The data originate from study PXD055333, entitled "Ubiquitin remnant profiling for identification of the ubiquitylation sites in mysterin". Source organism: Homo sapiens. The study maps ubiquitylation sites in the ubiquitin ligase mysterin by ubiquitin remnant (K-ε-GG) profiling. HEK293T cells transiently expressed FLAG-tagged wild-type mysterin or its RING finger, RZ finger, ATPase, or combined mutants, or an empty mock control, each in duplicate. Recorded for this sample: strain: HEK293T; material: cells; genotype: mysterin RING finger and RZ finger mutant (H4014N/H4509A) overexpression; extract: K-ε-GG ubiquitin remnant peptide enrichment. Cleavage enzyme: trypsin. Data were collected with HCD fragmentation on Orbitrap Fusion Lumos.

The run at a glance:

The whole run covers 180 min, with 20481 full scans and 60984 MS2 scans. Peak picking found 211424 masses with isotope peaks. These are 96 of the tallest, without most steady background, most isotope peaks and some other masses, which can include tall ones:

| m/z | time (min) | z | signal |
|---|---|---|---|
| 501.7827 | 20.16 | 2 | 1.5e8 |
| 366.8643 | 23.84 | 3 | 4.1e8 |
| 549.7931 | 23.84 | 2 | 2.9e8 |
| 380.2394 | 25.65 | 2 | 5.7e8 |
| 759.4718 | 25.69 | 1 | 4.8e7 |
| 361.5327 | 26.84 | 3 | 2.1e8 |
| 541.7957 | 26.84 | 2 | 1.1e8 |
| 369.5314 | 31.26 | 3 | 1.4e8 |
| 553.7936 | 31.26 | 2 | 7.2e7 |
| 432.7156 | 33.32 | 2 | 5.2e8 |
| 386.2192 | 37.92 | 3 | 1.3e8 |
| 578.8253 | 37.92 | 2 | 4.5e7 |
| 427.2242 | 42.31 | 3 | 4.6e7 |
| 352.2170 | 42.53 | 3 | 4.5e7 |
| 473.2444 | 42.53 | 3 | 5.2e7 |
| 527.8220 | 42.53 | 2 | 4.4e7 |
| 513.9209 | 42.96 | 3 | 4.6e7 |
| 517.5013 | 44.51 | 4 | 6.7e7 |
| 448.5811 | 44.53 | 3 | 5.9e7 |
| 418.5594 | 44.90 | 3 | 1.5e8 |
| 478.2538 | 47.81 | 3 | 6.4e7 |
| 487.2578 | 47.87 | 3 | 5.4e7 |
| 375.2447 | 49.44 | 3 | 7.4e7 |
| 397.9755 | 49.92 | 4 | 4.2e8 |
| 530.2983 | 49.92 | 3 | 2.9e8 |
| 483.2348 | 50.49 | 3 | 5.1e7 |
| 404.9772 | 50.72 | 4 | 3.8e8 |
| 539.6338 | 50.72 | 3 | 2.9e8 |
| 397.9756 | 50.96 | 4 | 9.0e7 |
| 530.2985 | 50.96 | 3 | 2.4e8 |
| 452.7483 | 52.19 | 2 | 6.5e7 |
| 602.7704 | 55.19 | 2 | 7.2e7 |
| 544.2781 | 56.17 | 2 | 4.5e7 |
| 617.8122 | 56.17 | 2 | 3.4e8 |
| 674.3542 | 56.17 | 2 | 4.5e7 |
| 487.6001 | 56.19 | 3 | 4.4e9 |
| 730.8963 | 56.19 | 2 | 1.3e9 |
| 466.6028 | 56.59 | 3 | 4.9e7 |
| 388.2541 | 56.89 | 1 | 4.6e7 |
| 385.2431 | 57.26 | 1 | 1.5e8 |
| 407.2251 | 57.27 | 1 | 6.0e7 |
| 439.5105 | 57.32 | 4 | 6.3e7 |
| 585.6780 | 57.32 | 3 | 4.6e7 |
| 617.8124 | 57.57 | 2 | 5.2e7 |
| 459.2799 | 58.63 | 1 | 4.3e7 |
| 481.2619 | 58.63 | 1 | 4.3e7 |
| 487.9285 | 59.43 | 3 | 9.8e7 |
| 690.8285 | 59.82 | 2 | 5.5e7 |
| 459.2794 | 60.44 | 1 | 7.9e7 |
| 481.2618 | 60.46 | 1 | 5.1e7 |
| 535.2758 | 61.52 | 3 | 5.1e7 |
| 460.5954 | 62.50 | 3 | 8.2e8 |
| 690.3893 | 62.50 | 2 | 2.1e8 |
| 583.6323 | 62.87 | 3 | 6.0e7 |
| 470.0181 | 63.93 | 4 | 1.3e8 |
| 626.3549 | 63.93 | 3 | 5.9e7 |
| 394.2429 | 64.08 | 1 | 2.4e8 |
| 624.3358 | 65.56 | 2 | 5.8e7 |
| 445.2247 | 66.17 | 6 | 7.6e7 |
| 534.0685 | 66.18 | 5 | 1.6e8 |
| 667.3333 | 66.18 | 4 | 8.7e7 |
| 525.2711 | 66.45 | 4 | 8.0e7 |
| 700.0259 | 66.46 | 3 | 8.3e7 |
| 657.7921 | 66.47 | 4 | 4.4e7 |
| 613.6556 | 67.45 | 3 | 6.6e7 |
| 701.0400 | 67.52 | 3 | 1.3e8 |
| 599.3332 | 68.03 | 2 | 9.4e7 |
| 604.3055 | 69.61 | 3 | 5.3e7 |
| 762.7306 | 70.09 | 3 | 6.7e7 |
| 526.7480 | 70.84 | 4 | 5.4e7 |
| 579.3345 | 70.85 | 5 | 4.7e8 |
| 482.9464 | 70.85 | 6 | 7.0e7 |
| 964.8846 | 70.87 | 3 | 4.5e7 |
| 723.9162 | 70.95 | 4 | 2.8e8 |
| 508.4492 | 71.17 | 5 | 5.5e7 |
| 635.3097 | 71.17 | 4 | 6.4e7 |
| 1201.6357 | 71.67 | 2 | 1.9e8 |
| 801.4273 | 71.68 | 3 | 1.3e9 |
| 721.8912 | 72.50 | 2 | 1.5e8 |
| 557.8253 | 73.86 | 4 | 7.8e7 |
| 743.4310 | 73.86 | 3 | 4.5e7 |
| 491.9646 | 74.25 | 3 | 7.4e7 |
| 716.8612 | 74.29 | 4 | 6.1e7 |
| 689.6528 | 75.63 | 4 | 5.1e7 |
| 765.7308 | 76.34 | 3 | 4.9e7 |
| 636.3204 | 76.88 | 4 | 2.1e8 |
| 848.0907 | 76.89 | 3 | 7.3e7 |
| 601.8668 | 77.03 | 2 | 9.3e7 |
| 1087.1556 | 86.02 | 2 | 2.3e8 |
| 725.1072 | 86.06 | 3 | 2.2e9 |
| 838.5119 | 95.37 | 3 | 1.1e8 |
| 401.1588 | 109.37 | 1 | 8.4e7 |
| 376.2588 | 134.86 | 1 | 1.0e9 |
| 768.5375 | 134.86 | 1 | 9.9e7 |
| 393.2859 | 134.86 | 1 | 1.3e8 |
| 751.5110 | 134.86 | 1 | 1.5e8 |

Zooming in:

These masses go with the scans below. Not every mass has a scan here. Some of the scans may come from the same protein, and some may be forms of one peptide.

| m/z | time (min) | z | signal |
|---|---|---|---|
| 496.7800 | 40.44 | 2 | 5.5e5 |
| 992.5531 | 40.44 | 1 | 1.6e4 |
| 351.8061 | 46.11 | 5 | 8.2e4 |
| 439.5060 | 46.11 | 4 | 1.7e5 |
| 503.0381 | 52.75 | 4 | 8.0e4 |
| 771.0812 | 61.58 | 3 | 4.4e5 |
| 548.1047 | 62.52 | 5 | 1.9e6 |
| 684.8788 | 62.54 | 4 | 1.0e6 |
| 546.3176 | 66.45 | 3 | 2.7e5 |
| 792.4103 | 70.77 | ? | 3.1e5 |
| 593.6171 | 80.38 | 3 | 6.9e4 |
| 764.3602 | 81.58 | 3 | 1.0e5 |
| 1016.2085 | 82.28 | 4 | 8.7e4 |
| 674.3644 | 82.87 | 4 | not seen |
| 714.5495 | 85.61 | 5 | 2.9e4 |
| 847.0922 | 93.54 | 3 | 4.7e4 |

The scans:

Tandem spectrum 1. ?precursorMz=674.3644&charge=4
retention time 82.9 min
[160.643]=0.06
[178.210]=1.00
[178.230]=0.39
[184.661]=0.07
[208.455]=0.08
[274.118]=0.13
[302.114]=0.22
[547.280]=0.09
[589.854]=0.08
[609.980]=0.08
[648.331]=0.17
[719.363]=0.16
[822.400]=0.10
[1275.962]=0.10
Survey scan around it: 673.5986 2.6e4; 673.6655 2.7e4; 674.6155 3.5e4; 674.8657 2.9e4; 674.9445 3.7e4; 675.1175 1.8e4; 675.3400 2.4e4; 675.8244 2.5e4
Assignment: DWVLNEFK(gg)HGKAPILIATDVASR
How sure: very weak, 30%
Lower-ranked matches: DWVLNEFKHGK(gg)APILIATDVASR [very weak, 30%]; something else [weak, 40%]
Same sequence; the site is what is uncertain.
Identified fragments for the first candidate:
[160.643]=0.06 (none)
[178.210]=1.00 (none)
[178.230]=0.39 (none)
[184.661]=0.07 (none)
[208.455]=0.08 (none)
[274.118]=0.13 (a2)
[302.114]=0.22 (b2)
[547.280]=0.09 (y5)
[589.854]=0.08 (none)
[609.980]=0.08 (none)
[648.331]=0.17 (y6)
[719.363]=0.16 (y7)
[822.400]=0.10 (none)
[1275.962]=0.10 (none)

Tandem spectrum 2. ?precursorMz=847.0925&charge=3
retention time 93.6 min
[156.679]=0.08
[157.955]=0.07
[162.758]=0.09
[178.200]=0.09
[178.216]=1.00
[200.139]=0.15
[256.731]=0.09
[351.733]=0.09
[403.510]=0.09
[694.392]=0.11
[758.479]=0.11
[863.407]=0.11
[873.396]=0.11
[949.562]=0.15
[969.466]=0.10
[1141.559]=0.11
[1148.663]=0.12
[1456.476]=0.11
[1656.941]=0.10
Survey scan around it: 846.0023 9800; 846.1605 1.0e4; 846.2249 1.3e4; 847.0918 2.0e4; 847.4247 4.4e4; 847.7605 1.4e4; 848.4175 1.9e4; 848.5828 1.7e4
Assignment: NINADEAAAMGAVYQAAALSK(gg)AFK
How sure: weak, 50%
Lower-ranked matches: NINADEAAAMGAVYQAAALSKAFK(gg) [very weak, 10%]; something else [weak, 40%]
Same sequence; the site is what is uncertain.
Identified fragments for the first candidate:
[156.679]=0.08 (none)
[157.955]=0.07 (none)
[162.758]=0.09 (none)
[178.200]=0.09 (none)
[178.216]=1.00 (none)
[200.139]=0.15 (a2)
[256.731]=0.09 (none)
[351.733]=0.09 (none)
[403.510]=0.09 (none)
[694.392]=0.11 (y5)
[758.479]=0.11 (none)
[863.407]=0.11 (none)
[873.396]=0.11 (none)
[949.562]=0.15 (y8)
[969.466]=0.10 (none)
[1141.559]=0.11 (none)
[1148.663]=0.12 (y10)
[1456.476]=0.11 (none)
[1656.941]=0.10 (none)

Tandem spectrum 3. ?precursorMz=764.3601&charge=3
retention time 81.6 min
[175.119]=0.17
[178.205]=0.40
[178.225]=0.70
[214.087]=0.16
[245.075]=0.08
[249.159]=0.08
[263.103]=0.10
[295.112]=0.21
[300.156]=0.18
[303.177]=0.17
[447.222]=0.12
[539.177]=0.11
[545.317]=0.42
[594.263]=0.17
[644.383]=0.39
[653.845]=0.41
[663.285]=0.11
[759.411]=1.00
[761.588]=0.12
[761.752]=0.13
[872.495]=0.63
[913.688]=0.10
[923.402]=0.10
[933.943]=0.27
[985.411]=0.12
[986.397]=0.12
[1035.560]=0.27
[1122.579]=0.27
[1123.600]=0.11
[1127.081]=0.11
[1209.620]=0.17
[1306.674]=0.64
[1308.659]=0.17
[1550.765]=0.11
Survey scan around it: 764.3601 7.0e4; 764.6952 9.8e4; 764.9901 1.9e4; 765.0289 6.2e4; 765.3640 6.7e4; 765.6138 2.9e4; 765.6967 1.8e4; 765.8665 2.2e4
Assignment: ADIFM(ox)FDEPSSYLDVK(gg)QR
How sure: very strong, 99%
Identified fragments:
[175.119]=0.17 (y1)
[178.205]=0.40 (none)
[178.225]=0.70 (none)
[214.087]=0.16 (none)
[245.075]=0.08 (int DE)
[249.159]=0.08 (none)
[263.103]=0.10 (int FD)
[295.112]=0.21 (int FM(ox))
[300.156]=0.18 (b3)
[303.177]=0.17 (y2)
[447.222]=0.12 (b4)
[539.177]=0.11 (int M(ox)FDE)
[545.317]=0.42 (y3)
[594.263]=0.17 (b5)
[644.383]=0.39 (y4)
[653.845]=0.41 (y10++)
[663.285]=0.11 (none)
[759.411]=1.00 (y5)
[761.588]=0.12 (none)
[761.752]=0.13 (none)
[872.495]=0.63 (y6)
[913.688]=0.10 (none)
[923.402]=0.10 (none)
[933.943]=0.27 (none)
[985.411]=0.12 (b8)
[986.397]=0.12 (none)
[1035.560]=0.27 (y7)
[1122.579]=0.27 (y8)
[1123.600]=0.11 (none)
[1127.081]=0.11 (none)
[1209.620]=0.17 (y9)
[1306.674]=0.64 (y10)
[1308.659]=0.17 (none)
[1550.765]=0.11 (y12)

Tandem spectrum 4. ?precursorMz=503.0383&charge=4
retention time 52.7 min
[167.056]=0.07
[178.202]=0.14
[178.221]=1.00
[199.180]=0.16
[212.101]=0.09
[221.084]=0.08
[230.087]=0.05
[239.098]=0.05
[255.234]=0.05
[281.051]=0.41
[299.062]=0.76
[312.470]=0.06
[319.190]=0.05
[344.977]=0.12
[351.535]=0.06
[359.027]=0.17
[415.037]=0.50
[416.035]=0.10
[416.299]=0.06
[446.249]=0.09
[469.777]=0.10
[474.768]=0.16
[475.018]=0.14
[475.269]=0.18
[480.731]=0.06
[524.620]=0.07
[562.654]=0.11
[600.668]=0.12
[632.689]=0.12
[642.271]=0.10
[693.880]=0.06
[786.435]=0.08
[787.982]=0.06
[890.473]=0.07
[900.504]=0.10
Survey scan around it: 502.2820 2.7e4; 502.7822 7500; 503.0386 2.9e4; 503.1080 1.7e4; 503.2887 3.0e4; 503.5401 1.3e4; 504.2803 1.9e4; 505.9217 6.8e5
Assignment: LPNLGKHEK(gg)FSEVLKR
How sure: moderate, 65%
Lower-ranked matches: LPNLGK(gg)HEKFSEVLKR [very weak, 15%]; LPNLGKHEKFSEVLK(gg)R [very weak, 10%]
Same sequence; the site is what is uncertain.
Identified fragments for the first candidate:
[167.056]=0.07 (none)
[178.202]=0.14 (none)
[178.221]=1.00 (none)
[199.180]=0.16 (none)
[212.101]=0.09 (none)
[221.084]=0.08 (none)
[230.087]=0.05 (none)
[239.098]=0.05 (none)
[255.234]=0.05 (none)
[281.051]=0.41 (none)
[299.062]=0.76 (none)
[312.470]=0.06 (none)
[319.190]=0.05 (none)
[344.977]=0.12 (none)
[351.535]=0.06 (none)
[359.027]=0.17 (none)
[415.037]=0.50 (none)
[416.035]=0.10 (none)
[416.299]=0.06 (y3)
[446.249]=0.09 (none)
[469.777]=0.10 (none)
[474.768]=0.16 (y15++++)
[475.018]=0.14 (y15++++ iso1)
[475.269]=0.18 (y15++++ iso2)
[480.731]=0.06 (none)
[524.620]=0.07 (none)
[562.654]=0.11 (none)
[600.668]=0.12 (none)
[632.689]=0.12 (y15+++)
[642.271]=0.10 (none)
[693.880]=0.06 (y10++)
[786.435]=0.08 (y12++)
[787.982]=0.06 (none)
[890.473]=0.07 (none)
[900.504]=0.10 (none)

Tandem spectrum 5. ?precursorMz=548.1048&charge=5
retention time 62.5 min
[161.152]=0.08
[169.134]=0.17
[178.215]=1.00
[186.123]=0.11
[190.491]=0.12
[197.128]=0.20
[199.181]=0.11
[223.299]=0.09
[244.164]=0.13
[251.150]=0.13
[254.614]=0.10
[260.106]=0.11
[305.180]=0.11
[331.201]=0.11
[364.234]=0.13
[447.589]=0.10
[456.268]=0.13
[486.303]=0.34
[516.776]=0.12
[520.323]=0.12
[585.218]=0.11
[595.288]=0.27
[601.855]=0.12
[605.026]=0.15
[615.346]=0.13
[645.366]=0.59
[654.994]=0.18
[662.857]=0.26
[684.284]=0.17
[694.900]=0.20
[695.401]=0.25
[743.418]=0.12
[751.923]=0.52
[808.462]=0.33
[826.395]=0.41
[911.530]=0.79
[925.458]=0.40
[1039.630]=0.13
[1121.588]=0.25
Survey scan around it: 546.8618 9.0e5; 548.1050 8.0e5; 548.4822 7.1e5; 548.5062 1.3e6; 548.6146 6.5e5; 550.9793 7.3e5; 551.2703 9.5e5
Assignment: LKPDEGGEVPVLNVSYKPQK(gg)ISPK
How sure: strong, 90%
Identified fragments:
[161.152]=0.08 (none)
[169.134]=0.17 (int VP-CO)
[178.215]=1.00 (none)
[186.123]=0.11 (none)
[190.491]=0.12 (none)
[197.128]=0.20 (int VP)
[199.181]=0.11 (none)
[223.299]=0.09 (none)
[244.164]=0.13 (y2)
[251.150]=0.13 (none)
[254.614]=0.10 (none)
[260.106]=0.11 (none)
[305.180]=0.11 (none)
[331.201]=0.11 (y3)
[364.234]=0.13 (none)
[447.589]=0.10 (none)
[456.268]=0.13 (y7++)
[486.303]=0.34 (none)
[516.776]=0.12 (none)
[520.323]=0.12 (y8++)
[585.218]=0.11 (int PDEGGE)
[595.288]=0.27 (none)
[601.855]=0.12 (y9++)
[605.026]=0.15 (none)
[615.346]=0.13 (none)
[645.366]=0.59 (y10++)
[654.994]=0.18 (none)
[662.857]=0.26 (none)
[684.284]=0.17 (none)
[694.900]=0.20 (y11++)
[695.401]=0.25 (y11++ iso1)
[743.418]=0.12 (y12-NH3++)
[751.923]=0.52 (y12++)
[808.462]=0.33 (y13++)
[826.395]=0.41 (b8)
[911.530]=0.79 (y7)
[925.458]=0.40 (b9)
[1039.630]=0.13 (y8)
[1121.588]=0.25 (b11)

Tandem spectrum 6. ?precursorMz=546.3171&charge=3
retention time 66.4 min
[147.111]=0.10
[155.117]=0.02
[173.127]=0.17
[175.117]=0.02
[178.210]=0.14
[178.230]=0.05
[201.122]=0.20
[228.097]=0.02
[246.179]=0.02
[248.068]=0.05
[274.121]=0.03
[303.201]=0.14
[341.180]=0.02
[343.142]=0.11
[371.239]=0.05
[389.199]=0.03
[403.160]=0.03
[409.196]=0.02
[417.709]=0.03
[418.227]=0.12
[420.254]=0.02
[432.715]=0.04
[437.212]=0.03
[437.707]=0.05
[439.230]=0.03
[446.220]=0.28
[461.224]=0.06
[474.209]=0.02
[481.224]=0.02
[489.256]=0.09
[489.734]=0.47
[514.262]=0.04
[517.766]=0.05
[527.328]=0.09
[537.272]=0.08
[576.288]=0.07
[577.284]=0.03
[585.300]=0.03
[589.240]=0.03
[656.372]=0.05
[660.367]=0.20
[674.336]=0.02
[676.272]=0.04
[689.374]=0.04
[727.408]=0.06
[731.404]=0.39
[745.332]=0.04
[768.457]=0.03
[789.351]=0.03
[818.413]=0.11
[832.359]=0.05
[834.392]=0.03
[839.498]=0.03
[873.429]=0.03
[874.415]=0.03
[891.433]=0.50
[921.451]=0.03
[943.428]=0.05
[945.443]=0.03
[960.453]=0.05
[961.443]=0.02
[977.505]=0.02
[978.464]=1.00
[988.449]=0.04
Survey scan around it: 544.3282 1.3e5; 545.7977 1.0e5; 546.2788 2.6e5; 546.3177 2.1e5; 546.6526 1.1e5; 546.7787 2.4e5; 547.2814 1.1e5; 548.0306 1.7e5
Assignment: LK(gg)ILADAAAEGVPVR
How sure: strong, 90%
Identified fragments:
[147.111]=0.10 (none)
[155.117]=0.02 (none)
[173.127]=0.17 (none)
[175.117]=0.02 (y1)
[178.210]=0.14 (none)
[178.230]=0.05 (none)
[201.122]=0.20 (none)
[228.097]=0.02 (none)
[246.179]=0.02 (none)
[248.068]=0.05 (none)
[274.121]=0.03 (none)
[303.201]=0.14 (none)
[341.180]=0.02 (none)
[343.142]=0.11 (none)
[371.239]=0.05 (y3)
[389.199]=0.03 (none)
[403.160]=0.03 (none)
[409.196]=0.02 (none)
[417.709]=0.03 (none)
[418.227]=0.12 (none)
[420.254]=0.02 (b7++)
[432.715]=0.04 (none)
[437.212]=0.03 (none)
[437.707]=0.05 (none)
[439.230]=0.03 (none)
[446.220]=0.28 (none)
[461.224]=0.06 (none)
[474.209]=0.02 (none)
[481.224]=0.02 (none)
[489.256]=0.09 (none)
[489.734]=0.47 (none)
[514.262]=0.04 (none)
[517.766]=0.05 (none)
[527.328]=0.09 (y5)
[537.272]=0.08 (none)
[576.288]=0.07 (none)
[577.284]=0.03 (none)
[585.300]=0.03 (none)
[589.240]=0.03 (none)
[656.372]=0.05 (y6)
[660.367]=0.20 (none)
[674.336]=0.02 (none)
[676.272]=0.04 (none)
[689.374]=0.04 (none)
[727.408]=0.06 (y7)
[731.404]=0.39 (none)
[745.332]=0.04 (none)
[768.457]=0.03 (b6)
[789.351]=0.03 (none)
[818.413]=0.11 (none)
[832.359]=0.05 (none)
[834.392]=0.03 (none)
[839.498]=0.03 (b7)
[873.429]=0.03 (none)
[874.415]=0.03 (none)
[891.433]=0.50 (none)
[921.451]=0.03 (none)
[943.428]=0.05 (none)
[945.443]=0.03 (none)
[960.453]=0.05 (none)
[961.443]=0.02 (none)
[977.505]=0.02 (none)
[978.464]=1.00 (none)
[988.449]=0.04 (none)

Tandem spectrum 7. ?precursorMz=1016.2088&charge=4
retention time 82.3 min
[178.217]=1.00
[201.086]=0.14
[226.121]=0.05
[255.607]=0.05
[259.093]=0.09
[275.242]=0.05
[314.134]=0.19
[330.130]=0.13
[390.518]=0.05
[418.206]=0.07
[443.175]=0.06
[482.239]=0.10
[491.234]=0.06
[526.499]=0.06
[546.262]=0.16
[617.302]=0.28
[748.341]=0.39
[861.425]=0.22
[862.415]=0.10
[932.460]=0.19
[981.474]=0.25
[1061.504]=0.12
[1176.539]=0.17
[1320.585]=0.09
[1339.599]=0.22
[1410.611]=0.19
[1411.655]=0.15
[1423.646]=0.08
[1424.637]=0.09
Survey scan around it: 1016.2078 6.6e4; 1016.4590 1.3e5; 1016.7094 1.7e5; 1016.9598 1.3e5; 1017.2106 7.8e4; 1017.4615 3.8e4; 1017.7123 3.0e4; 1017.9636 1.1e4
Assignment: (ac)-AAEEPQQQK(gg)QEPLGSDSEGVNC(cam)LAYDEAIMAQQDR
How sure: strong, 90%
Identified fragments:
[178.217]=1.00 (none)
[201.086]=0.14 (int AE)
[226.121]=0.05 (int PQ)
[255.607]=0.05 (none)
[259.093]=0.09 (int EE)
[275.242]=0.05 (none)
[314.134]=0.19 (b3)
[330.130]=0.13 (int AEE)
[390.518]=0.05 (none)
[418.206]=0.07 (y3)
[443.175]=0.06 (b4)
[482.239]=0.10 (int PQQQ)
[491.234]=0.06 (none)
[526.499]=0.06 (none)
[546.262]=0.16 (y4)
[617.302]=0.28 (y5)
[748.341]=0.39 (y6)
[861.425]=0.22 (y7)
[862.415]=0.10 (none)
[932.460]=0.19 (y8)
[981.474]=0.25 (none)
[1061.504]=0.12 (y9)
[1176.539]=0.17 (y10)
[1320.585]=0.09 (none)
[1339.599]=0.22 (y11)
[1410.611]=0.19 (none)
[1411.655]=0.15 (none)
[1423.646]=0.08 (b11)
[1424.637]=0.09 (none)

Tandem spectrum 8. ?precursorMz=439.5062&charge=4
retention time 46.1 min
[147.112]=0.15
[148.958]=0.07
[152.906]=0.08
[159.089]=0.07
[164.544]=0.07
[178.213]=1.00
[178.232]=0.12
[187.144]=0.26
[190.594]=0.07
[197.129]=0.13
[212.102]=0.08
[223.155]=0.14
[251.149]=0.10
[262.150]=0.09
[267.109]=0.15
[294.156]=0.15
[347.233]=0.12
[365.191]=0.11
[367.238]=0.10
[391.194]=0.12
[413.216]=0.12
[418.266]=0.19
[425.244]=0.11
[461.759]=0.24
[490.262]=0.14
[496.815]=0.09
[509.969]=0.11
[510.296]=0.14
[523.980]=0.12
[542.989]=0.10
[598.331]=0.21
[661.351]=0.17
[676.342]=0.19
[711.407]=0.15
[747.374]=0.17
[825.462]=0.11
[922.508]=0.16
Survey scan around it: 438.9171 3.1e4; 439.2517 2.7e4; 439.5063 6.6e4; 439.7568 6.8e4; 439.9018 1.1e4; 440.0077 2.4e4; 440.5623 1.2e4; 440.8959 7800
Assignment: AGVHIK(gg)LPNLGKHEK
How sure: very strong, 99%
Identified fragments:
[147.112]=0.15 (y1)
[148.958]=0.07 (none)
[152.906]=0.08 (none)
[159.089]=0.07 (none)
[164.544]=0.07 (none)
[178.213]=1.00 (none)
[178.232]=0.12 (none)
[187.144]=0.26 (none)
[190.594]=0.07 (none)
[197.129]=0.13 (none)
[212.102]=0.08 (none)
[223.155]=0.14 (none)
[251.149]=0.10 (none)
[262.150]=0.09 (y4-H2O++)
[267.109]=0.15 (none)
[294.156]=0.15 (int GVH)
[347.233]=0.12 (none)
[365.191]=0.11 (b4)
[367.238]=0.10 (none)
[391.194]=0.12 (none)
[413.216]=0.12 (y3)
[418.266]=0.19 (none)
[425.244]=0.11 (none)
[461.759]=0.24 (y8++)
[490.262]=0.14 (none)
[496.815]=0.09 (none)
[509.969]=0.11 (y12+++)
[510.296]=0.14 (none)
[523.980]=0.12 (none)
[542.989]=0.10 (y13+++)
[598.331]=0.21 (y5)
[661.351]=0.17 (none)
[676.342]=0.19 (none)
[711.407]=0.15 (y6)
[747.374]=0.17 (none)
[825.462]=0.11 (y7)
[922.508]=0.16 (y8)

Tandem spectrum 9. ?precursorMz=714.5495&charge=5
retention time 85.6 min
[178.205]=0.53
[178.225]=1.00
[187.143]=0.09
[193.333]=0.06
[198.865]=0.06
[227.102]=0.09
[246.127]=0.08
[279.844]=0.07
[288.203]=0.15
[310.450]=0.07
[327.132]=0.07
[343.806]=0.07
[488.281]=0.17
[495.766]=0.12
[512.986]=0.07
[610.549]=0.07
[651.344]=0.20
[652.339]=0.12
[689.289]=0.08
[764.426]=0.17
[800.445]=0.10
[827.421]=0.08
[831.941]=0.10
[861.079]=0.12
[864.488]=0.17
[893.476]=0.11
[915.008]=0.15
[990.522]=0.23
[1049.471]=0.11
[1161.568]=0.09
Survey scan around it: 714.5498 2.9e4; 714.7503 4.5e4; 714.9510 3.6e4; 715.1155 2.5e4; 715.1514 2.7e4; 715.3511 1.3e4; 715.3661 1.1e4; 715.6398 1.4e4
Assignment: FPAEDEFPDLSAHNNHMAK(gg)VLTPELYAELR
How sure: weak, 60%
Lower-ranked matches: something else [weak, 40%]
Identified fragments:
[178.205]=0.53 (none)
[178.225]=1.00 (none)
[187.143]=0.09 (none)
[193.333]=0.06 (none)
[198.865]=0.06 (none)
[227.102]=0.09 (none)
[246.127]=0.08 (none)
[279.844]=0.07 (none)
[288.203]=0.15 (y2)
[310.450]=0.07 (none)
[327.132]=0.07 (none)
[343.806]=0.07 (none)
[488.281]=0.17 (y4)
[495.766]=0.12 (y8++)
[512.986]=0.07 (none)
[610.549]=0.07 (none)
[651.344]=0.20 (y5)
[652.339]=0.12 (none)
[689.289]=0.08 (none)
[764.426]=0.17 (y6)
[800.445]=0.10 (y13-NH3++)
[827.421]=0.08 (none)
[831.941]=0.10 (none)
[861.079]=0.12 (none)
[864.488]=0.17 (none)
[893.476]=0.11 (y7)
[915.008]=0.15 (none)
[990.522]=0.23 (y8)
[1049.471]=0.11 (none)
[1161.568]=0.09 (none)

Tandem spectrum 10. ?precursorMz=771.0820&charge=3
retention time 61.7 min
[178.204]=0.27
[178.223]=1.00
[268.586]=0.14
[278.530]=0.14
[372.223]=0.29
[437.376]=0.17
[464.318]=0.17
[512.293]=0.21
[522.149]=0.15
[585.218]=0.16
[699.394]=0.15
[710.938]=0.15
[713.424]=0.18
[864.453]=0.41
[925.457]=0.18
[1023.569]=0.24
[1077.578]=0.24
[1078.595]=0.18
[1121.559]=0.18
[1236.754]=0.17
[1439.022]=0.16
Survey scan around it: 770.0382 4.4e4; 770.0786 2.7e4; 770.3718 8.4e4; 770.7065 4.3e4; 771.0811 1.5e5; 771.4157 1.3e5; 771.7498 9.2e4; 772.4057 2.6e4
Assignment: LKPDEGGEVPVLNVSYK(gg)PQK
How sure: weak, 60%
Lower-ranked matches: something else [weak, 40%]
Identified fragments:
[178.204]=0.27 (none)
[178.223]=1.00 (none)
[268.586]=0.14 (none)
[278.530]=0.14 (none)
[372.223]=0.29 (y3)
[437.376]=0.17 (none)
[464.318]=0.17 (none)
[512.293]=0.21 (none)
[522.149]=0.15 (none)
[585.218]=0.16 (int PDEGGE)
[699.394]=0.15 (none)
[710.938]=0.15 (none)
[713.424]=0.18 (none)
[864.453]=0.41 (y6)
[925.457]=0.18 (b9)
[1023.569]=0.24 (none)
[1077.578]=0.24 (y8)
[1078.595]=0.18 (none)
[1121.559]=0.18 (none)
[1236.754]=0.17 (none)
[1439.022]=0.16 (none)

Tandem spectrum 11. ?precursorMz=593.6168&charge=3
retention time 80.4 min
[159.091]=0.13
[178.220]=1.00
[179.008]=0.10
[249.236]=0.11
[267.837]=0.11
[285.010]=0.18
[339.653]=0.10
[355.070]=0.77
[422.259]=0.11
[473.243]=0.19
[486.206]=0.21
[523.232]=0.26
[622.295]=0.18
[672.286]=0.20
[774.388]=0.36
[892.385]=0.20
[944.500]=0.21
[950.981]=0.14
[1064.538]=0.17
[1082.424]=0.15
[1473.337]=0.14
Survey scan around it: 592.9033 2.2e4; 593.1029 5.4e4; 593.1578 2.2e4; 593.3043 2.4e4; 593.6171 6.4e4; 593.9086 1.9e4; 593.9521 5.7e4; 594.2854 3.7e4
Assignment: HYNAWYGLGMIYYK
How sure: strong, 90%
Identified fragments:
[159.091]=0.13 (Imm-W)
[178.220]=1.00 (none)
[179.008]=0.10 (none)
[249.236]=0.11 (none)
[267.837]=0.11 (none)
[285.010]=0.18 (none)
[339.653]=0.10 (none)
[355.070]=0.77 (none)
[422.259]=0.11 (none)
[473.243]=0.19 (y3)
[486.206]=0.21 (b4)
[523.232]=0.26 (b9-NH3++)
[622.295]=0.18 (none)
[672.286]=0.20 (b5)
[774.388]=0.36 (y6)
[892.385]=0.20 (b7)
[944.500]=0.21 (y8)
[950.981]=0.14 (none)
[1064.538]=0.17 (none)
[1082.424]=0.15 (none)
[1473.337]=0.14 (none)

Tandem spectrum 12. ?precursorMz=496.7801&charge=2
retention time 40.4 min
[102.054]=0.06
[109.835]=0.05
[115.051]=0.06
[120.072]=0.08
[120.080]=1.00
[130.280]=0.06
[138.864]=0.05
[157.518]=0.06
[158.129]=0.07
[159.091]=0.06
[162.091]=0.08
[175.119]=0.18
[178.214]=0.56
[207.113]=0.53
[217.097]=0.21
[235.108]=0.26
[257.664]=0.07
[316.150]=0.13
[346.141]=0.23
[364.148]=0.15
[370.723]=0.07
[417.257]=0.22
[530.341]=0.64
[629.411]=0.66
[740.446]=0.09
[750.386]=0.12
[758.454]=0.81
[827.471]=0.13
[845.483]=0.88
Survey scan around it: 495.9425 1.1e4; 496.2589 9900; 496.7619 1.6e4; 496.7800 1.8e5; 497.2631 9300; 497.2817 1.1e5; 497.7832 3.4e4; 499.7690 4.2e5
Assignment: FSEVLK(gg)R
How sure: very strong, 99%
Identified fragments:
[102.054]=0.06 (Imm-E)
[109.835]=0.05 (none)
[115.051]=0.06 (none)
[120.072]=0.08 (none)
[120.080]=1.00 (Imm-F)
[130.280]=0.06 (none)
[138.864]=0.05 (none)
[157.518]=0.06 (none)
[158.129]=0.07 (none)
[159.091]=0.06 (none)
[162.091]=0.08 (none)
[175.119]=0.18 (y1)
[178.214]=0.56 (none)
[207.113]=0.53 (a2)
[217.097]=0.21 (b2-H2O)
[235.108]=0.26 (b2)
[257.664]=0.07 (none)
[316.150]=0.13 (int SEV)
[346.141]=0.23 (b3-H2O)
[364.148]=0.15 (b3)
[370.723]=0.07 (y5-H2O++)
[417.257]=0.22 (y2)
[530.341]=0.64 (y3)
[629.411]=0.66 (y4)
[740.446]=0.09 (y5-H2O)
[750.386]=0.12 (none)
[758.454]=0.81 (y5)
[827.471]=0.13 (y6-H2O)
[845.483]=0.88 (y6)

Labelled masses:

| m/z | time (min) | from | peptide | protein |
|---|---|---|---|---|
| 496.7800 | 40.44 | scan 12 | FSEVLK(gg)R | CKB |
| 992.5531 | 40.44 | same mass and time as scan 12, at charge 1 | FSEVLK(gg)R | CKB |
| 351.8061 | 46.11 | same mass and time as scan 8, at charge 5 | AGVHIK(gg)LPNLGKHEK | CKB |
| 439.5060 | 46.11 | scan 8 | AGVHIK(gg)LPNLGKHEK | CKB |
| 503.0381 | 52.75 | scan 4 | LPNLGKHEK(gg)FSEVLKR (site uncertain) | CKB |
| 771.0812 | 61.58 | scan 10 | LKPDEGGEVPVLNVSYK(gg)PQK (uncertain) | ABCE1, if the peptide is right |
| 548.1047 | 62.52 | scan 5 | LKPDEGGEVPVLNVSYKPQK(gg)ISPK | ABCE1 |
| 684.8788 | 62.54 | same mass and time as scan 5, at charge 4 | LKPDEGGEVPVLNVSYKPQK(gg)ISPK | ABCE1 |
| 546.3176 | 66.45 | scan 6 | LK(gg)ILADAAAEGVPVR | YIF1B |
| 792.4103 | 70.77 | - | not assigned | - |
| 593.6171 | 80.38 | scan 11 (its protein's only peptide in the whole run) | HYNAWYGLGMIYYK | CDC27 (rests on one peptide) |
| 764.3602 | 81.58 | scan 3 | ADIFM(ox)FDEPSSYLDVK(gg)QR | ABCE1 |
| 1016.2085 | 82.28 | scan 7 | (ac)-AAEEPQQQK(gg)QEPLGSDSEGVNC(cam)LAYDEAIMAQQDR | OTUB1 |
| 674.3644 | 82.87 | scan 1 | DWVLNEFK(gg)HGKAPILIATDVASR (only a guess) | DDX5, if the peptide is right |
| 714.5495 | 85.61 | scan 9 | FPAEDEFPDLSAHNNHMAK(gg)VLTPELYAELR (uncertain) | CKB, if the peptide is right |
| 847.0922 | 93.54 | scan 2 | NINADEAAAMGAVYQAAALSK(gg)AFK (uncertain) | HYOU1, if the peptide is right |

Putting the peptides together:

- Scans 3 and 5: 2 peptides of ATP-binding cassette sub-family E member 1 (ABCE1, P61221). These scans cover residues 235-252 and 396-419 of its 599 residues. Scan 10 may belong here too.
- Scans 4, 8 and 12: 3 peptides of Creatine kinase B-type (CKB, P12277). These scans cover residues 293-314 of its 381 residues. Scan 9 may belong here too.